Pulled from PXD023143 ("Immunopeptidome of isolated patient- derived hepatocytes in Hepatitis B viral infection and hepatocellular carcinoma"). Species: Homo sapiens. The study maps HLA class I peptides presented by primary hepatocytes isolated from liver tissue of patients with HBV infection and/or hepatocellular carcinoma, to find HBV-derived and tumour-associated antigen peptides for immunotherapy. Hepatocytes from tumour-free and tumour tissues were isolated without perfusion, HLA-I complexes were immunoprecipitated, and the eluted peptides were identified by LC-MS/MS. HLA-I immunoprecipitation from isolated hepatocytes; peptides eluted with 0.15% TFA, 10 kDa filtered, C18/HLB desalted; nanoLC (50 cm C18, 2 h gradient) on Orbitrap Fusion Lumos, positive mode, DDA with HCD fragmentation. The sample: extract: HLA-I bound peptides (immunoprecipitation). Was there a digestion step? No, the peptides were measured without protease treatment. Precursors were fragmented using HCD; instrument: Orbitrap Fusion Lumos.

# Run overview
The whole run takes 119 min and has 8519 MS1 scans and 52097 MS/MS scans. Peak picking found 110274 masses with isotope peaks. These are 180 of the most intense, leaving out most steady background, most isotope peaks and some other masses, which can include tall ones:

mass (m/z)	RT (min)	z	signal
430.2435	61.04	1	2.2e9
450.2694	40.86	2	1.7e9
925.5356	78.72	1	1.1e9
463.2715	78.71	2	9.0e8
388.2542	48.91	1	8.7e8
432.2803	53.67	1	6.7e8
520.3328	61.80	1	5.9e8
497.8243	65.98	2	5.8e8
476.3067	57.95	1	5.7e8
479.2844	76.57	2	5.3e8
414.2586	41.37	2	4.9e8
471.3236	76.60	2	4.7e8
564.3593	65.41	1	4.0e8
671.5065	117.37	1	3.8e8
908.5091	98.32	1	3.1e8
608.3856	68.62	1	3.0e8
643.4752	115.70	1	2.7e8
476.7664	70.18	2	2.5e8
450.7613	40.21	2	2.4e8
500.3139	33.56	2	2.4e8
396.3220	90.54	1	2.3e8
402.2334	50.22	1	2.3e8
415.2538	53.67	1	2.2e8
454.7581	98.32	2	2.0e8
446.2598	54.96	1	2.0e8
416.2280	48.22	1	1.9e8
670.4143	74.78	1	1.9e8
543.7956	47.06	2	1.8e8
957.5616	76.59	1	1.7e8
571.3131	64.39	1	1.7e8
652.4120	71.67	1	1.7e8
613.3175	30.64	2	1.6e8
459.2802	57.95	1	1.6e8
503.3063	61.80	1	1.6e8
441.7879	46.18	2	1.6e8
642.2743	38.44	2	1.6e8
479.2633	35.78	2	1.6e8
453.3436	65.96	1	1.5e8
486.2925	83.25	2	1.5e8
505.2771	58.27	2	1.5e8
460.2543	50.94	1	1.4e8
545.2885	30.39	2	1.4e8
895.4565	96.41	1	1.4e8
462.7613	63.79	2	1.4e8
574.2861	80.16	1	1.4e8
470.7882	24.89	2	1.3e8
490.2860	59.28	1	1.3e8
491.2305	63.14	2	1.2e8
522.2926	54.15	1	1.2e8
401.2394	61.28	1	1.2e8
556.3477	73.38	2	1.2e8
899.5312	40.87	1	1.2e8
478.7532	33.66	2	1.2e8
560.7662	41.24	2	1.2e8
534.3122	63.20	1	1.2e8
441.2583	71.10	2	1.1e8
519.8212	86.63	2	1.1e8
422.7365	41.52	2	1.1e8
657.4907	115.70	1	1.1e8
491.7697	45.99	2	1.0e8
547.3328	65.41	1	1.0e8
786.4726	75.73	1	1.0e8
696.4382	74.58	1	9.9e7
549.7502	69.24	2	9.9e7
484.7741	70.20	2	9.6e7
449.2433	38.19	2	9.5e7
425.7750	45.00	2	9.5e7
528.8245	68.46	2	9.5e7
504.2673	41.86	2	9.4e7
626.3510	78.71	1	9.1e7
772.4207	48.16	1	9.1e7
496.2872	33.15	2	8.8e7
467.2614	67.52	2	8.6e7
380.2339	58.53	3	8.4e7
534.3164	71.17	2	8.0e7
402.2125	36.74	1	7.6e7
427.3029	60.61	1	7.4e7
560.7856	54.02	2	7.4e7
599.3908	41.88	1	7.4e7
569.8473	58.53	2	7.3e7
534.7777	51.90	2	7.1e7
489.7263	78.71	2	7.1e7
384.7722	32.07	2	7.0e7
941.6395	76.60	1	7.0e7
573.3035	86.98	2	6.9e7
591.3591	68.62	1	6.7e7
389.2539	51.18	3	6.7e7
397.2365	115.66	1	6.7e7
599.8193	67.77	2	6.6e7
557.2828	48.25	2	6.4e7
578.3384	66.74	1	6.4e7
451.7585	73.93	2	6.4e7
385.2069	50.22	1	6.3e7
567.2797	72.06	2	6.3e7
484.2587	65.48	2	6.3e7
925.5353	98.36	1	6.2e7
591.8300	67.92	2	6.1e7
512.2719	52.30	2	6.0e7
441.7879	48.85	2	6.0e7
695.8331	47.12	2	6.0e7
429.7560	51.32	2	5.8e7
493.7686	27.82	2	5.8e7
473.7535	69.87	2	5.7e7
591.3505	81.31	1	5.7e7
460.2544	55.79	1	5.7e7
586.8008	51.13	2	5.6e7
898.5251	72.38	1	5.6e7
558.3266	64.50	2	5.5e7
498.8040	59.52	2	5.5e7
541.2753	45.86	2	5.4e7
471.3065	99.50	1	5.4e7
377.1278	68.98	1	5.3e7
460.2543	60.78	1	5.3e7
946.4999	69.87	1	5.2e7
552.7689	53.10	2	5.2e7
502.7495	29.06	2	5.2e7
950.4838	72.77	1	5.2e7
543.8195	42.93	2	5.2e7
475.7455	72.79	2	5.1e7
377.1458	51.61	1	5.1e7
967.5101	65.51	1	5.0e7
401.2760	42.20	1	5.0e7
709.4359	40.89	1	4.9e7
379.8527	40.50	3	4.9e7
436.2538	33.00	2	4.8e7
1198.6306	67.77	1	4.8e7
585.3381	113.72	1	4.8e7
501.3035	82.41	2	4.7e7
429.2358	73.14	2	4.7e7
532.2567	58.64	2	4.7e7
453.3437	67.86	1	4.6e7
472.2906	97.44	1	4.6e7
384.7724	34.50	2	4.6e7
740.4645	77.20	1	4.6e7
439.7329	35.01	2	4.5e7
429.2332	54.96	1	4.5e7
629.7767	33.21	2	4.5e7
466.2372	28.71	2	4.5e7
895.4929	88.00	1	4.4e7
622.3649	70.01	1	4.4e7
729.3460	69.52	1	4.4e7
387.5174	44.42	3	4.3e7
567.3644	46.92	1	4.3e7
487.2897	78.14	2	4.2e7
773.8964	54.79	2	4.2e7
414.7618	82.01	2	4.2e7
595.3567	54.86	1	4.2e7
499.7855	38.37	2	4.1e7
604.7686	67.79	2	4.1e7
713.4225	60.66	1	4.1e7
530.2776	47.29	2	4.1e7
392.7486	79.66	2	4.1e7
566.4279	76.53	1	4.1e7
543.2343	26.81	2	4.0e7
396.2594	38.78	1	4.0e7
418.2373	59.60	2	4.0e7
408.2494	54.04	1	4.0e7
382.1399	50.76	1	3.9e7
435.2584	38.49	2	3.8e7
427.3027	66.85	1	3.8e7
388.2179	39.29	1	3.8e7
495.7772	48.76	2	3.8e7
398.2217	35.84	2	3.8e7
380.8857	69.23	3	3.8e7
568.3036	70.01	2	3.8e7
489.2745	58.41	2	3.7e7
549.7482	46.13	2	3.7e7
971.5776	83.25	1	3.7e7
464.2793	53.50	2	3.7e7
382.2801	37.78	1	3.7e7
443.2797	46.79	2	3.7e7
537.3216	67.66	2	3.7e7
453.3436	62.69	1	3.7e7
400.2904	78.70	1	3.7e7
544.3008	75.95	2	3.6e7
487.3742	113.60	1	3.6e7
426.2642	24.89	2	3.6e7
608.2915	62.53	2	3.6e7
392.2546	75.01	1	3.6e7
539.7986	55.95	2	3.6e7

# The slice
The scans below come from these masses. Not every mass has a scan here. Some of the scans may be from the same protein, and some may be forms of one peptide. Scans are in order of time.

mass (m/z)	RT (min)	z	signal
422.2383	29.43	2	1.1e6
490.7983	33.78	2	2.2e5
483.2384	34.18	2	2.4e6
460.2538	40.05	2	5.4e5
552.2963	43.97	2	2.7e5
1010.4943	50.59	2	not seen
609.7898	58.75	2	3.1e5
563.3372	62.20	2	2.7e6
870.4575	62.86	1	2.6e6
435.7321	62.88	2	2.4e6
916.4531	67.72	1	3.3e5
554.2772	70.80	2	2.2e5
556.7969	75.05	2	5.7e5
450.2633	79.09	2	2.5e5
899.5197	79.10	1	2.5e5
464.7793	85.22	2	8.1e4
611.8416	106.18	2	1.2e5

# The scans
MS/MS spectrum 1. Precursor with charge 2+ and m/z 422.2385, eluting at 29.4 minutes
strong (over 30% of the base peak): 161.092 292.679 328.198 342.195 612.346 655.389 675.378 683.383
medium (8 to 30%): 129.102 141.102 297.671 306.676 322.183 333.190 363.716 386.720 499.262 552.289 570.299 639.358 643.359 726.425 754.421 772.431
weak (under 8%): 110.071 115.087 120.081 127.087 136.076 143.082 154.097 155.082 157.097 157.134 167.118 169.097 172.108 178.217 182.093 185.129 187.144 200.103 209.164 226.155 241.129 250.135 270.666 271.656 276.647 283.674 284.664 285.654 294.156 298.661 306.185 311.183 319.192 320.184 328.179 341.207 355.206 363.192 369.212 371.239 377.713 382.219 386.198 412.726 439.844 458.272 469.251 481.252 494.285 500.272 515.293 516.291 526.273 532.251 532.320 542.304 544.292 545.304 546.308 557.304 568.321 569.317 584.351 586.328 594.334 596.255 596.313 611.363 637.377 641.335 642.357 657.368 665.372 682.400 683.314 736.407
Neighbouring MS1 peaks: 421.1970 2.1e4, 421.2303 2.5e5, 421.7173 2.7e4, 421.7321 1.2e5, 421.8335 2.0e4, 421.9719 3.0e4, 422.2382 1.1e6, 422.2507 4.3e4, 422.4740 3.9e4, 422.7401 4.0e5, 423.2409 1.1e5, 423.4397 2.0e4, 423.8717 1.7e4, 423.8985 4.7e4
Candidate: APGRSTLAA (99%)
From: Ribonucleoprotein PTB-binding 2 (RAVER2, Q9HCJ3)
Peak labels: 683.383 -> b7 | 655.389 -> a7 | 161.092 -> y2 | 342.195 -> b7++ | 675.378 -> y7 | 612.346 -> internal PGRSTL | 754.421 -> b8 | 570.299 -> b6 | 386.720 -> y8++ | 772.431 -> y8 | 726.425 -> a8 | 141.102 -> a2 | 499.262 -> internal PGRST | 552.289 -> b6-H2O | 333.190 -> b7-H2O++ | 185.129 -> internal LA | 169.097 -> b2 | 377.713 -> b8++ | 155.082 -> internal PG | 542.304 -> a6 | 382.219 -> b4 | 285.654 -> b6++ | 276.647 -> b6-H2O++ | 665.372 -> b7-H2O | 157.134 -> internal LA-CO | 657.368 -> y7-H2O | 143.082 -> y2-H2O | 311.183 -> internal PGR | 127.087 -> internal PG-CO | 458.272 -> internal RSTL | 469.251 -> b5 | 736.407 -> b8-H2O

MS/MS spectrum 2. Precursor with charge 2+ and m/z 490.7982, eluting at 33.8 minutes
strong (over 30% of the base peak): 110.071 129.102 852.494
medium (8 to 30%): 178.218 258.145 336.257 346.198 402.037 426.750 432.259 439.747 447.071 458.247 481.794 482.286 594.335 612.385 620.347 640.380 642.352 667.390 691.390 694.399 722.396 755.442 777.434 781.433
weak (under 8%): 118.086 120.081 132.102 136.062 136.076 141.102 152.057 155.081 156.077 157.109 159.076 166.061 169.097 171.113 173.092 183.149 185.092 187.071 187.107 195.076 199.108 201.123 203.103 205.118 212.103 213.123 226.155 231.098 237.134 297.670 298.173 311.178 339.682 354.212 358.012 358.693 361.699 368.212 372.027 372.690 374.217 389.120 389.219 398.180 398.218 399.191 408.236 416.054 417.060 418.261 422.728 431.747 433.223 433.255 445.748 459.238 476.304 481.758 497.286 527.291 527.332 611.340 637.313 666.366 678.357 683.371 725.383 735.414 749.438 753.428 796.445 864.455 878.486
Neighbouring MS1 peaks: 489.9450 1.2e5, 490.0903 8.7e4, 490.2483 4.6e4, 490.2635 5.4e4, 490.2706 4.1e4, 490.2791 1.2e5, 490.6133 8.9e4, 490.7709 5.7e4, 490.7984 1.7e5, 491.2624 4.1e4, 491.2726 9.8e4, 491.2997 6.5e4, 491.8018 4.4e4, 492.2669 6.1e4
Candidate: KPIDRGPVV (95%)
From: V-type proton ATPase subunit B, brain isoform (ATP6V1B2, P21281)
Peak labels: 852.494 -> y8 | 755.442 -> y7 | 482.286 -> precursor-NH3++ | 426.750 -> y8++ | 642.352 -> y6 | 432.259 -> b8++ | 481.794 -> precursor-H2O++ | 667.390 -> b6 | 226.155 -> b2 | 527.332 -> y5 | 118.086 -> y1

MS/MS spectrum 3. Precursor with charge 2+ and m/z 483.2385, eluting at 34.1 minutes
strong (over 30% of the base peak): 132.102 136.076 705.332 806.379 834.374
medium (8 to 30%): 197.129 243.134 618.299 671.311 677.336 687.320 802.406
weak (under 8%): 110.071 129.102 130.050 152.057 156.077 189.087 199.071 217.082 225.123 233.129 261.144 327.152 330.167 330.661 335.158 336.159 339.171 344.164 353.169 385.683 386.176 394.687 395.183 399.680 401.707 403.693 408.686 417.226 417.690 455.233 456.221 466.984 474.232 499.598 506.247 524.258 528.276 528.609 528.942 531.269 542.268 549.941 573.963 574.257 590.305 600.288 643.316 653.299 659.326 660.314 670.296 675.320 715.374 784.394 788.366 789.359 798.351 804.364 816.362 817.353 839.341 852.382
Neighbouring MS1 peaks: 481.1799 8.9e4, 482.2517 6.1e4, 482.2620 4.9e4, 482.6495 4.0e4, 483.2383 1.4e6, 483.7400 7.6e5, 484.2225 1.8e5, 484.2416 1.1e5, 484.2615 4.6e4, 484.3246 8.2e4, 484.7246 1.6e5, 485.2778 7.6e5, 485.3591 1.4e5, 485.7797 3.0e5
Candidate: YPRGGSSEI (99%)
From: All-trans-retinol 13,14-reductase (RETSAT, Q6NUM9)
Peak labels: 834.374 -> b8 | 132.102 -> y1 | 806.379 -> a8 | 705.332 -> b7 | 136.076 -> imm Y | 687.320 -> b7-H2O | 243.134 -> y2-H2O | 802.406 -> y8 | 677.336 -> a7 | 618.299 -> b6 | 417.690 -> b8++ | 217.082 -> internal SE | 816.362 -> b8-H2O | 600.288 -> b6-H2O | 199.071 -> internal SE-H2O | 542.268 -> internal PRGGSS | 817.353 -> b8-NH3 | 784.394 -> y8-H2O | 408.686 -> b8-H2O++ | 531.269 -> b5 | 590.305 -> a6 | 330.167 -> y3-H2O | 344.164 -> b7-H2O++ | 455.233 -> internal PRGGS | 417.226 -> b3 | 189.087 -> internal SE-CO | 233.129 -> a2 | 401.707 -> y8++ | 474.232 -> precursor-H2O++ | 261.144 -> y2 | 353.169 -> b7++

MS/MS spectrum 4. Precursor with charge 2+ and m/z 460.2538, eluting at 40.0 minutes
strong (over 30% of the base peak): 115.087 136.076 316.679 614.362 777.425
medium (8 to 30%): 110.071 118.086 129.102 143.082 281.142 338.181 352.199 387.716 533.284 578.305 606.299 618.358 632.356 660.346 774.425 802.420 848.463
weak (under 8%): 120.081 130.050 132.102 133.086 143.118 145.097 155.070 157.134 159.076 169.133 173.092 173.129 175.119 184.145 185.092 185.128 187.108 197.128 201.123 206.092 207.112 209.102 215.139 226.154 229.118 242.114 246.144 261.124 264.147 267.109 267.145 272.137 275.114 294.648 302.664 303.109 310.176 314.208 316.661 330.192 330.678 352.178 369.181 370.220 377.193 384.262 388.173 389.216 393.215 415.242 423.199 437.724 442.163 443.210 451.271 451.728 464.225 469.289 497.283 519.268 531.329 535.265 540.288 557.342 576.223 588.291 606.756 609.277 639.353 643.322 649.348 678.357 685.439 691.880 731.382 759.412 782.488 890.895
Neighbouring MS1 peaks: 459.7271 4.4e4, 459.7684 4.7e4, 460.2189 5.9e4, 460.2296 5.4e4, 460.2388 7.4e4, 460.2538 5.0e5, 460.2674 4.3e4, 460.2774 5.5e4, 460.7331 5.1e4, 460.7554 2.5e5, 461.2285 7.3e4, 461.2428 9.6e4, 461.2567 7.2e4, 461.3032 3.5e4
Candidate: AAYGRSPVV (99%)
From: Transducin-like enhancer protein 4 (TLE4, Q04727)
Peak labels: 777.425 -> y7 | 614.362 -> y6 | 136.076 -> imm Y | 115.087 -> a2 | 802.420 -> b8 | 143.082 -> b2 | 774.425 -> a8 | 118.086 -> y1 | 578.305 -> a6 | 848.463 -> y8 | 606.299 -> b6 | 197.128 -> internal PV | 464.225 -> internal YGRS | 169.133 -> internal PV-CO | 314.208 -> y3 | 389.216 -> y7++ | 519.268 -> b5 | 588.291 -> b6-H2O | 377.193 -> internal YGR | 759.412 -> y7-H2O | 294.648 -> b6-H2O++ | 352.178 -> b7++ | 557.342 -> y5 | 185.092 -> internal SP

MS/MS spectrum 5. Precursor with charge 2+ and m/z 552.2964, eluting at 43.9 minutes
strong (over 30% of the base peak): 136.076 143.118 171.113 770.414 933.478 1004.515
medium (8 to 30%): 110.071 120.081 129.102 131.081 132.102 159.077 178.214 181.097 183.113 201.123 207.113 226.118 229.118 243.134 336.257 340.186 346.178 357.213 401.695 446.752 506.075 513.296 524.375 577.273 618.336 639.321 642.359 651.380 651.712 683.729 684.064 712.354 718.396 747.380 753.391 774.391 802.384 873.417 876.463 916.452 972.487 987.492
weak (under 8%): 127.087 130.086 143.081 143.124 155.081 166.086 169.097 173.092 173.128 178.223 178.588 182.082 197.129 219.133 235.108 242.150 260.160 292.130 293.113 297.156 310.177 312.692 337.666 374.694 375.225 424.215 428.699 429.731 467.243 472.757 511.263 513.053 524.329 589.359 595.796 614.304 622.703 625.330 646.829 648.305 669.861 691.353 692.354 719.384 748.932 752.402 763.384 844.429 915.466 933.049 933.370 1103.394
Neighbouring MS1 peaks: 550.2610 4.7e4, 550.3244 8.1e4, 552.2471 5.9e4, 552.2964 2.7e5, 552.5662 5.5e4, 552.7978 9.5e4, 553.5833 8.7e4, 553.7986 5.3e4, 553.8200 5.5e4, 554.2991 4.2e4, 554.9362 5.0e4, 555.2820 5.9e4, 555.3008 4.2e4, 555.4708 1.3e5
Candidate: VAYQREPQI (99%)
From: Nucleolar protein 6 (NOL6, Q9H6R4)
Peak labels: 933.478 -> y7 | 136.076 -> imm Y | 1004.515 -> y8 | 770.414 -> y6 | 143.118 -> a2 | 171.113 -> b2 | 747.380 -> b6 | 642.359 -> y5 | 916.452 -> y7-NH3 | 972.487 -> b8 | 226.118 -> internal PQ | 357.213 -> y3 | 753.391 -> y6-NH3 | 207.113 -> internal AY-CO | 618.336 -> b5 | 132.102 -> y1 | 987.492 -> y8-NH3 | 340.186 -> y3-NH3 | 243.134 -> y2-NH3 | 577.273 -> internal YQRE | 719.384 -> a6 | 511.263 -> internal QREP | 260.160 -> y2 | 242.150 -> y2-H2O | 915.466 -> y7-H2O | 467.243 -> y7++ | 625.330 -> y5-NH3 | 752.402 -> y6-H2O | 292.130 -> internal YQ | 235.108 -> internal AY | 844.429 -> b7

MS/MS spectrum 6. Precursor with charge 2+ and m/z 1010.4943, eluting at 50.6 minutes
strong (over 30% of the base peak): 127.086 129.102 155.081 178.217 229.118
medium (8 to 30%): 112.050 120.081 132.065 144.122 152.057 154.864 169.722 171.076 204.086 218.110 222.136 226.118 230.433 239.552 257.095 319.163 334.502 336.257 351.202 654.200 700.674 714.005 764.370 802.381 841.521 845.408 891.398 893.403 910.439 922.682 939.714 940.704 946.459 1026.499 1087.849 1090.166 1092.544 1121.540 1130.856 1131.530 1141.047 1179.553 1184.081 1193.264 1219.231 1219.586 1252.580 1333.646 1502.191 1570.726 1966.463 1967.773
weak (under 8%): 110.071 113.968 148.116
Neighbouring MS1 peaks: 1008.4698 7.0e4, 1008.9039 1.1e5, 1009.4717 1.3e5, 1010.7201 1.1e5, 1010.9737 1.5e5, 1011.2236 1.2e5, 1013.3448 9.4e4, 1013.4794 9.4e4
Candidate: no confident match

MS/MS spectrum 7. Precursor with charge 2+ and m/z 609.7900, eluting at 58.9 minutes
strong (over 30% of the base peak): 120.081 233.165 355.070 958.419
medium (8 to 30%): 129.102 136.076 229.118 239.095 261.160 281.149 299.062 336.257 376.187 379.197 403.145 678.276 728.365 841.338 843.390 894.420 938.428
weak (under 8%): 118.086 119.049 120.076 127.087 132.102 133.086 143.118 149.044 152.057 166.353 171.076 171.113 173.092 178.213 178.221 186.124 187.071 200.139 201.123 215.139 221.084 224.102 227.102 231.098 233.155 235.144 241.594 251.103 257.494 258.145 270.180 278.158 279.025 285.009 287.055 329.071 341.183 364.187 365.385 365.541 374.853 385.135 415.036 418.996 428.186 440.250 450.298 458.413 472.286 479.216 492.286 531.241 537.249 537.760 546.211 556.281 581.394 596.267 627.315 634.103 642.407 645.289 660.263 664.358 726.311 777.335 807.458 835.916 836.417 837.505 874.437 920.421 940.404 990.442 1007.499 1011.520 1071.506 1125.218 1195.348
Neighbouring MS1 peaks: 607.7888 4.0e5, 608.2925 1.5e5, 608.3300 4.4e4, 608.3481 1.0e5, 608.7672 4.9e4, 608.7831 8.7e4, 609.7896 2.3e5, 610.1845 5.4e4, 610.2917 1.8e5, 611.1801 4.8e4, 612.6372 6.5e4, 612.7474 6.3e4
Candidate: FLDDTAKM(+15.99)YV (99%)
From: Long-chain fatty acid transport protein 2 (SLC27A2, O14975)
Peak labels: 233.165 -> a2 | 120.081 -> imm F | 958.419 -> y8 | 136.076 -> imm Y | 894.420 -> y8-CH4SO | 261.160 -> b2 | 281.149 -> y2 | 843.390 -> y7 | 403.145 -> internal DDTA | 728.365 -> y6 | 376.187 -> b3 | 938.428 -> b8 | 627.315 -> y5 | 556.281 -> y4 | 118.086 -> y1 | 364.187 -> y3-CH4SO | 940.404 -> y8-H2O | 428.186 -> y3 | 920.421 -> b8-H2O | 645.289 -> b6-H2O | 1071.506 -> y9 | 1007.499 -> y9-CH4SO | 492.286 -> y4-CH4SO

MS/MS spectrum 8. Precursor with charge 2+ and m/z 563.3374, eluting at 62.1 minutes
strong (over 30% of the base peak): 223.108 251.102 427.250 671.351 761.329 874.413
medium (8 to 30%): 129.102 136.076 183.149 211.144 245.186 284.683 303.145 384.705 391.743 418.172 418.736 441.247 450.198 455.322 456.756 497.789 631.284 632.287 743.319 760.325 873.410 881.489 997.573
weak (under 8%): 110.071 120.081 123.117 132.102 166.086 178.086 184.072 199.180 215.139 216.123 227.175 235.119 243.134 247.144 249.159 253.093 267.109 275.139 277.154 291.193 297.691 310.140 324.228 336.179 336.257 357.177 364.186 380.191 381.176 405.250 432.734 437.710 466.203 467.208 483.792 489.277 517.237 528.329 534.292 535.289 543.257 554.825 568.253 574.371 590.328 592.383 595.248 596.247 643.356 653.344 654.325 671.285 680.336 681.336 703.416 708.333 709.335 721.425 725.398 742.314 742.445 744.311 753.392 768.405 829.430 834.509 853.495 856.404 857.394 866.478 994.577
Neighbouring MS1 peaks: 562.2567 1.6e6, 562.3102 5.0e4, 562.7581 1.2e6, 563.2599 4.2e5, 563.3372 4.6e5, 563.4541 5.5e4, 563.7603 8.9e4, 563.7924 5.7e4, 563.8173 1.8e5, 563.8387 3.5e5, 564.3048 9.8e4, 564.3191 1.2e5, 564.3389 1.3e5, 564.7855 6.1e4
Candidate: KYLEHPLLL (99%)
From: Tubulin--tyrosine ligase (TTL, Q8NG68)
Peak labels: 671.351 -> b5 | 441.247 -> b7++ | 881.489 -> b7 | 245.186 -> y2 | 497.789 -> b8++ | 997.573 -> y8 | 455.322 -> y4 | 136.076 -> imm Y | 384.705 -> b6++ | 834.509 -> y7 | 432.734 -> b7-NH3++ | 324.228 -> internal PLL | 110.071 -> imm H | 380.191 -> internal LEH | 543.257 -> internal YLEH | 654.325 -> b5-NH3 | 994.577 -> b8 | 336.179 -> b5++ | 132.102 -> y1 | 703.416 -> y6-H2O | 643.356 -> a5 | 592.383 -> y5 | 853.495 -> a7 | 653.344 -> b5-H2O | 489.277 -> b8-NH3++ | 768.405 -> b6 | 554.825 -> precursor-NH3++ | 405.250 -> b3 | 227.175 -> y2-H2O | 534.292 -> b4 | 721.425 -> y6 | 275.139 -> b2-NH3
Looks chimeric with: SYLENVDHF (2+, m/z 562.26): 166.086 -> y1 | 251.102 -> b2 | 303.145 -> y2 | 364.186 -> b3 | 418.172 -> y3 | 517.237 -> y4 | 631.284 -> y5 | 760.325 -> y6 | 873.410 -> y7

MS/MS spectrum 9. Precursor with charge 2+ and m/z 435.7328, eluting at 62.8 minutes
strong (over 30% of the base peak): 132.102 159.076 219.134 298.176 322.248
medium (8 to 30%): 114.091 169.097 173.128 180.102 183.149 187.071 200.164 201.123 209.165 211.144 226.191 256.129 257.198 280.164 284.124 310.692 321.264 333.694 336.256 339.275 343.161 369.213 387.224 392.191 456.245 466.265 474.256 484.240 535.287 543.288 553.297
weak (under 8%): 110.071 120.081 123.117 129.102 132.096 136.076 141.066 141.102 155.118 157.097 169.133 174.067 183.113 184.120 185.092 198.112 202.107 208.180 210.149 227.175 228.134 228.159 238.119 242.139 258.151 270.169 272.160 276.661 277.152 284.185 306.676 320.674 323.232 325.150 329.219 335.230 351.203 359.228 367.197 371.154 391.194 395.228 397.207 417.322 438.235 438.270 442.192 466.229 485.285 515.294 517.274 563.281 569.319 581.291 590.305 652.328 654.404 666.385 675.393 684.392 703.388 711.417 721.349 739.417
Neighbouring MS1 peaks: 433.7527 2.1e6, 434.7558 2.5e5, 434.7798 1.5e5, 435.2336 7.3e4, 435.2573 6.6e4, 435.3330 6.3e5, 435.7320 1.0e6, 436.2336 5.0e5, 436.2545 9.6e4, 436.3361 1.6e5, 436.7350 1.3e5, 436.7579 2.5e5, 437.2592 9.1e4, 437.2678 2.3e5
Candidate: DAPISPASI (99%)
From: Transducin-like enhancer protein 4 (TLE4, Q04727)
Peak labels: 132.102 -> y1 | 219.134 -> y2 | 159.076 -> a2 | 298.176 -> internal PIS | 256.129 -> a3 | 369.213 -> y4-H2O | 466.265 -> internal PISPA | 387.224 -> y4 | 284.124 -> b3 | 114.091 -> y1-H2O | 187.071 -> b2 | 280.164 -> internal PIS-H2O | 553.297 -> a6 | 201.123 -> y2-H2O | 474.256 -> y5 | 456.245 -> y5-H2O | 343.161 -> internal SPAS | 484.240 -> b5 | 466.229 -> b5-H2O | 397.207 -> b4 | 684.392 -> y7 | 395.228 -> internal PISP | 666.385 -> y7-H2O | 652.328 -> b7 | 581.291 -> b6 | 721.349 -> b8-H2O | 272.160 -> y3-H2O | 563.281 -> b6-H2O

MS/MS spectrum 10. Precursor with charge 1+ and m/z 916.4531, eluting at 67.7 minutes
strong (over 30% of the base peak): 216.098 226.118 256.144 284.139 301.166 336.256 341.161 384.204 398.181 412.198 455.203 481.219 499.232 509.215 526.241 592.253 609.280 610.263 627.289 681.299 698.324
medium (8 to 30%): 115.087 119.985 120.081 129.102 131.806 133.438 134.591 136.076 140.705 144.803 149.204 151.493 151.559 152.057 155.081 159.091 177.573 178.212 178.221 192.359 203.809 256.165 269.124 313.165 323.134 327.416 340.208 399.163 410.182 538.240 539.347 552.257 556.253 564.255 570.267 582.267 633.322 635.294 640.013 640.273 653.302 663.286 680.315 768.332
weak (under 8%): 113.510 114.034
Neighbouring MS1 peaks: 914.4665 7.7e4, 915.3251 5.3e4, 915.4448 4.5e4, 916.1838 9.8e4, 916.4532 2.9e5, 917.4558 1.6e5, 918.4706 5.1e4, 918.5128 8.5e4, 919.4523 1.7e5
Candidate: PWAGSAQSL (90%) / AGPWNTASL (5%)
More than one peptide fits the precursor and some of the fragments.
From: Probable methyltransferase-like protein 24 (METTL24, Q5JXM2)
Peak labels, assuming the first: 481.219 -> b5-H2O | 284.139 -> b2 | 256.144 -> a2 | 384.204 -> a4 | 681.299 -> b7-NH3 | 216.098 -> internal AGS | 499.232 -> b5 | 698.324 -> b7 | 412.198 -> b4 | 680.315 -> b7-H2O | 768.332 -> b8-NH3 | 552.257 -> b6-H2O | 570.267 -> b6 | 159.091 -> imm W | 633.322 -> y7

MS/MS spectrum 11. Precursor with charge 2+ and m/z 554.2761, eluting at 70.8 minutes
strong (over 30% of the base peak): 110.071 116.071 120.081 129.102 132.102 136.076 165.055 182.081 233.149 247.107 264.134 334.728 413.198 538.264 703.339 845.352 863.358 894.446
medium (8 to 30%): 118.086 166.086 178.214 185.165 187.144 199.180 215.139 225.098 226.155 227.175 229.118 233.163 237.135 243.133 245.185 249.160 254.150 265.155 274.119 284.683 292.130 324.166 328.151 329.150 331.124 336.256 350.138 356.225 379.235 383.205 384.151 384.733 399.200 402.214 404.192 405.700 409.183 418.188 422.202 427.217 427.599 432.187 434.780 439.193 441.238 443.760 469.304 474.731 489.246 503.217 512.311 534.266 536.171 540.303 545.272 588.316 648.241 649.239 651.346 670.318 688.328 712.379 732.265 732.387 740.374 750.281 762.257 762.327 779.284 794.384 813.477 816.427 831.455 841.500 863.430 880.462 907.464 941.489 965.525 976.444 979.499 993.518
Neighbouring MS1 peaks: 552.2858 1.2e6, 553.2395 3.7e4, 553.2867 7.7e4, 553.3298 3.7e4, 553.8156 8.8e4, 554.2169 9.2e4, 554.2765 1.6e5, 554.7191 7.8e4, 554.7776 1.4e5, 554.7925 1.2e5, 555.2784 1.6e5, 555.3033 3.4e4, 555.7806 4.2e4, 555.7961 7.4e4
Candidate: QYIDVSHVF (99%)
From: DNA-binding protein RFX2 (RFX2, P48378)
Peak labels: 120.081 -> imm F | 136.076 -> imm Y | 703.339 -> y6 | 413.198 -> b7-H2O++ | 264.134 -> a2 | 110.071 -> imm H | 816.427 -> y7 | 545.272 -> precursor-H2O++ | 166.086 -> y1 | 688.328 -> b6-H2O | 489.246 -> y4 | 324.166 -> internal VSH | 402.214 -> y3 | 439.193 -> internal DVSH | 274.119 -> b2-H2O | 292.130 -> b2 | 588.316 -> y5 | 265.155 -> y2 | 503.217 -> b4-NH3 | 979.499 -> y8 | 422.202 -> b7++

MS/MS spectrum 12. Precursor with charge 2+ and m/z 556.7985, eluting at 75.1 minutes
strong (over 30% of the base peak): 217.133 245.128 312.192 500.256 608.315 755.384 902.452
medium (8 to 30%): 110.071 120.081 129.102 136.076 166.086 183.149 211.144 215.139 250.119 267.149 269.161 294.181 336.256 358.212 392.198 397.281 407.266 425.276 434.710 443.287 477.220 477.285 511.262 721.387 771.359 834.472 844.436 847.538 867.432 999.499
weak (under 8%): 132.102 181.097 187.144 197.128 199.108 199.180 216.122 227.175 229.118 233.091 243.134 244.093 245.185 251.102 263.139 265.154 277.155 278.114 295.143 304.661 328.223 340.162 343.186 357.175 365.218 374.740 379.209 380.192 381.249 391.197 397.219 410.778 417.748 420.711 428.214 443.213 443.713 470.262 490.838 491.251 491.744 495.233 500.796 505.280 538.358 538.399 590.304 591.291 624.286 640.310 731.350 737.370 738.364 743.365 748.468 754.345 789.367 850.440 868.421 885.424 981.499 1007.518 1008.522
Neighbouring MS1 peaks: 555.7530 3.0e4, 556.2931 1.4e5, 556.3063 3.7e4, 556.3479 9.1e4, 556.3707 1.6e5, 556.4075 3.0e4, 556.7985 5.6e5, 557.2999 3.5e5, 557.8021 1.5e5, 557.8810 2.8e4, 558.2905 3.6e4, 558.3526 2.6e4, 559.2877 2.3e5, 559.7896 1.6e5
Candidate: LPFFPNQHI (99%)
From: Ribonucleoprotein PTB-binding 2 (RAVER2, Q9HCJ3)
Peak labels: 608.315 -> y5 | 500.256 -> y8++ | 755.384 -> y6 | 245.128 -> internal PF | 902.452 -> y7 | 217.133 -> internal PF-CO | 211.144 -> b2 | 183.149 -> a2 | 392.198 -> internal PFF | 120.081 -> imm F | 269.161 -> y2 | 110.071 -> imm H | 999.499 -> y8 | 358.212 -> b3 | 477.220 -> internal PNQH | 844.436 -> b7 | 477.285 -> a4 | 267.149 -> internal FF-CO | 511.262 -> y4 | 340.162 -> internal PNQ | 304.661 -> y5++ | 132.102 -> y1 | 731.350 -> internal PFFPNQ | 505.280 -> b4 | 591.291 -> y5-NH3 | 443.213 -> y7-NH3++ | 379.209 -> y3-H2O | 885.424 -> y7-NH3 | 738.364 -> y6-NH3 | 491.251 -> b8++ | 397.219 -> y3 | 491.744 -> y8-NH3++ | 981.499 -> b8 | 380.192 -> y3-NH3 | 295.143 -> internal FF
Looks chimeric with: NYLDQIAKF (2+, m/z 556.29): 166.086 -> y1 | 278.114 -> b2 | 294.181 -> y2 | 365.218 -> y3 | 391.197 -> b3 | 721.387 -> y6 | 834.472 -> y7

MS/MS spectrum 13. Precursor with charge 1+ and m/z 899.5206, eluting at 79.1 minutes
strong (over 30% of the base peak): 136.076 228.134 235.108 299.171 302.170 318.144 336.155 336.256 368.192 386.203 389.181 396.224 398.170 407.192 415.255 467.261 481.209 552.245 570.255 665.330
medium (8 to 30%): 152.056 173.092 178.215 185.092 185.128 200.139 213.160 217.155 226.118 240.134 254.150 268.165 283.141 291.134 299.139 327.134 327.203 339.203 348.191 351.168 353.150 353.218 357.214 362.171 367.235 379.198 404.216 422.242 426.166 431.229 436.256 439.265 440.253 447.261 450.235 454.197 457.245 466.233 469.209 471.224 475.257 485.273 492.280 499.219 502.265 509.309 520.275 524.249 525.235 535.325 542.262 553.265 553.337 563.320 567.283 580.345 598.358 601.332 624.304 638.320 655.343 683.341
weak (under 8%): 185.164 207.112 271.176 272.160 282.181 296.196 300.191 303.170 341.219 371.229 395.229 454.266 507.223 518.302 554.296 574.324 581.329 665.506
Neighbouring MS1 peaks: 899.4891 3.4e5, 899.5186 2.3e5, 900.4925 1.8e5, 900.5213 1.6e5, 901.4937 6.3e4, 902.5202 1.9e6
Candidate: NLASVLPSV (99%)
From: Ribonucleoprotein PTB-binding 2 (RAVER2, Q9HCJ3)
Peak labels: 467.261 -> b5-H2O | 368.192 -> b4-H2O | 228.134 -> b2 | 302.170 -> y3 | 299.171 -> b3 | 415.255 -> y4 | 386.203 -> b4 | 200.139 -> a2 | 598.358 -> b6 | 485.273 -> b5 | 580.345 -> b6-H2O | 254.150 -> internal LAS-H2O | 371.229 -> internal LASV | 271.176 -> a3 | 300.191 -> internal SVL | 272.160 -> internal LAS | 282.181 -> internal SVL-H2O | 581.329 -> b6-NH3

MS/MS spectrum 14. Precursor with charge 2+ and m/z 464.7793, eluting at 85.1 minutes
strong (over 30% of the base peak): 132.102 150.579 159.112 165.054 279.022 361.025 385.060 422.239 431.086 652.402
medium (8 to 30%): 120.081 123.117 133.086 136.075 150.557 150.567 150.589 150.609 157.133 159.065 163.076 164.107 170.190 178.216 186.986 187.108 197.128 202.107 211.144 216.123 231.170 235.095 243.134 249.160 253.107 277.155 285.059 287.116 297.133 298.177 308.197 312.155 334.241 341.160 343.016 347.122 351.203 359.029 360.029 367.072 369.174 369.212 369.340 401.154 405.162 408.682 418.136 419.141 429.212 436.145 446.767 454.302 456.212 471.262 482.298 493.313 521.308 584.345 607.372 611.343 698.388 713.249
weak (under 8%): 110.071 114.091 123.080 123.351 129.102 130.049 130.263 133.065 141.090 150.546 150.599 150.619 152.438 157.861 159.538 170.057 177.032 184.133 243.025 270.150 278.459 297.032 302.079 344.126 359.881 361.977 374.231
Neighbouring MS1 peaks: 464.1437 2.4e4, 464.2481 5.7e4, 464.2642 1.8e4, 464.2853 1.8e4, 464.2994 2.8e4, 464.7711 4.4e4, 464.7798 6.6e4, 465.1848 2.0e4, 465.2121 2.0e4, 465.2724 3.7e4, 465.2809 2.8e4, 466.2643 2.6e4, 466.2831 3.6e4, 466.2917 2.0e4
Candidate: IYPPINVL (90%)
From: V-type proton ATPase subunit B, brain isoform (ATP6V1B2, P21281) (or a close relative)
Peak labels: 132.102 -> y1 | 652.402 -> y6 | 698.388 -> b6 | 136.075 -> imm Y | 249.160 -> a2 | 584.345 -> b5 | 277.155 -> b2 | 231.170 -> y2 | 471.262 -> b4 | 114.091 -> y1-H2O

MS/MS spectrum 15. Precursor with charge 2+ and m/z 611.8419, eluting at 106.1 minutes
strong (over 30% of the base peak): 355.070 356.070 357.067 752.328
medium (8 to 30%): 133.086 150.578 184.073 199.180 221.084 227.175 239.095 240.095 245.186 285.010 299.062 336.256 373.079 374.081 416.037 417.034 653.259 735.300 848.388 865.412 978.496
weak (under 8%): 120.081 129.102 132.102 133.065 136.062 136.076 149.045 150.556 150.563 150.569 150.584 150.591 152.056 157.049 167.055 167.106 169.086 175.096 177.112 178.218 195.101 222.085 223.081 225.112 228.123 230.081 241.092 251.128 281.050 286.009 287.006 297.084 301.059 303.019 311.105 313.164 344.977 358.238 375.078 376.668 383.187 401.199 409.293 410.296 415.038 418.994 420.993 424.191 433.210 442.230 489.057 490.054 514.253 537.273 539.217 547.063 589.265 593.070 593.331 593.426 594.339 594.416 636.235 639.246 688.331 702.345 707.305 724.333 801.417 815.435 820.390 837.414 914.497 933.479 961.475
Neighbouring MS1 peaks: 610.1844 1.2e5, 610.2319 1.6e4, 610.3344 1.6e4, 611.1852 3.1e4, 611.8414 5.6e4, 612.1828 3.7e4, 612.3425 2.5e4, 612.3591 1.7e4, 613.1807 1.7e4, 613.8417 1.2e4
Candidate: YM(+15.99)IDNVILLI (99%)
From: V-type proton ATPase subunit d 1 (ATP6V0D1, P61421)
Peak labels: 752.328 -> b6 | 865.412 -> b7 | 245.186 -> y2 | 848.388 -> b7-NH3 | 978.496 -> b8 | 735.300 -> b6-NH3 | 227.175 -> y2-H2O | 653.259 -> b5 | 589.265 -> b5-CH4SO | 914.497 -> b8-CH4SO | 961.475 -> b8-NH3 | 132.102 -> y1 | 724.333 -> a6 | 311.105 -> b2 | 837.414 -> a7 | 424.191 -> b3 | 442.230 -> internal IDNV | 688.331 -> b6-CH4SO | 636.235 -> b5-NH3 | 539.217 -> b4 | 801.417 -> b7-CH4SO | 136.076 -> imm Y

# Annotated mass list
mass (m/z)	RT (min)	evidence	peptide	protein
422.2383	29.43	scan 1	APGRSTLAA	RAVER2
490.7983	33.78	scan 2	KPIDRGPVV	ATP6V1B2
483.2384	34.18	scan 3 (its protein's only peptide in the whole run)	YPRGGSSEI	RETSAT (rests on one peptide)
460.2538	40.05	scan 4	AAYGRSPVV	TLE4
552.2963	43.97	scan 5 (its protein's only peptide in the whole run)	VAYQREPQI	NOL6 (rests on one peptide)
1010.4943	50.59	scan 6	no label	-
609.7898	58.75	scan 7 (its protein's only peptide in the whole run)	FLDDTAKM(+15.99)YV	SLC27A2 (rests on one peptide)
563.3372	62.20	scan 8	KYLEHPLLL	TTL
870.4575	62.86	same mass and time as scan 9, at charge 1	DAPISPASI	TLE4
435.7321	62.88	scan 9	DAPISPASI	TLE4
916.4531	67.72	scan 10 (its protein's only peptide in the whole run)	PWAGSAQSL	METTL24 (rests on one peptide)
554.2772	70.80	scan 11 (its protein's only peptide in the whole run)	QYIDVSHVF	RFX2 (rests on one peptide)
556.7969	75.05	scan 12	LPFFPNQHI	RAVER2
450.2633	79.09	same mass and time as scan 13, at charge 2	NLASVLPSV	RAVER2
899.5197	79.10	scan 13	NLASVLPSV	RAVER2
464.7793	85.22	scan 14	IYPPINVL	ATP6V1B2 (or a close relative)
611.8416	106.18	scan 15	YM(+15.99)IDNVILLI	ATP6V0D1

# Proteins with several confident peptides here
- Scans 1, 12 and 13: 3 peptides of Ribonucleoprotein PTB-binding 2 (RAVER2, Q9HCJ3). These scans cover residues 311-319, 488-496 and 586-594 of its 691 residues.
- Scans 2 and 14: 2 peptides of V-type proton ATPase subunit B, brain isoform (ATP6V1B2, P21281). These scans cover residues 137-145 and 388-395 of its 511 residues. 1 of the peptides could also come from a close relative.
- Scans 4 and 9: 2 peptides of Transducin-like enhancer protein 4 (TLE4, Q04727). These scans cover residues 288-296 and 414-422 of its 773 residues.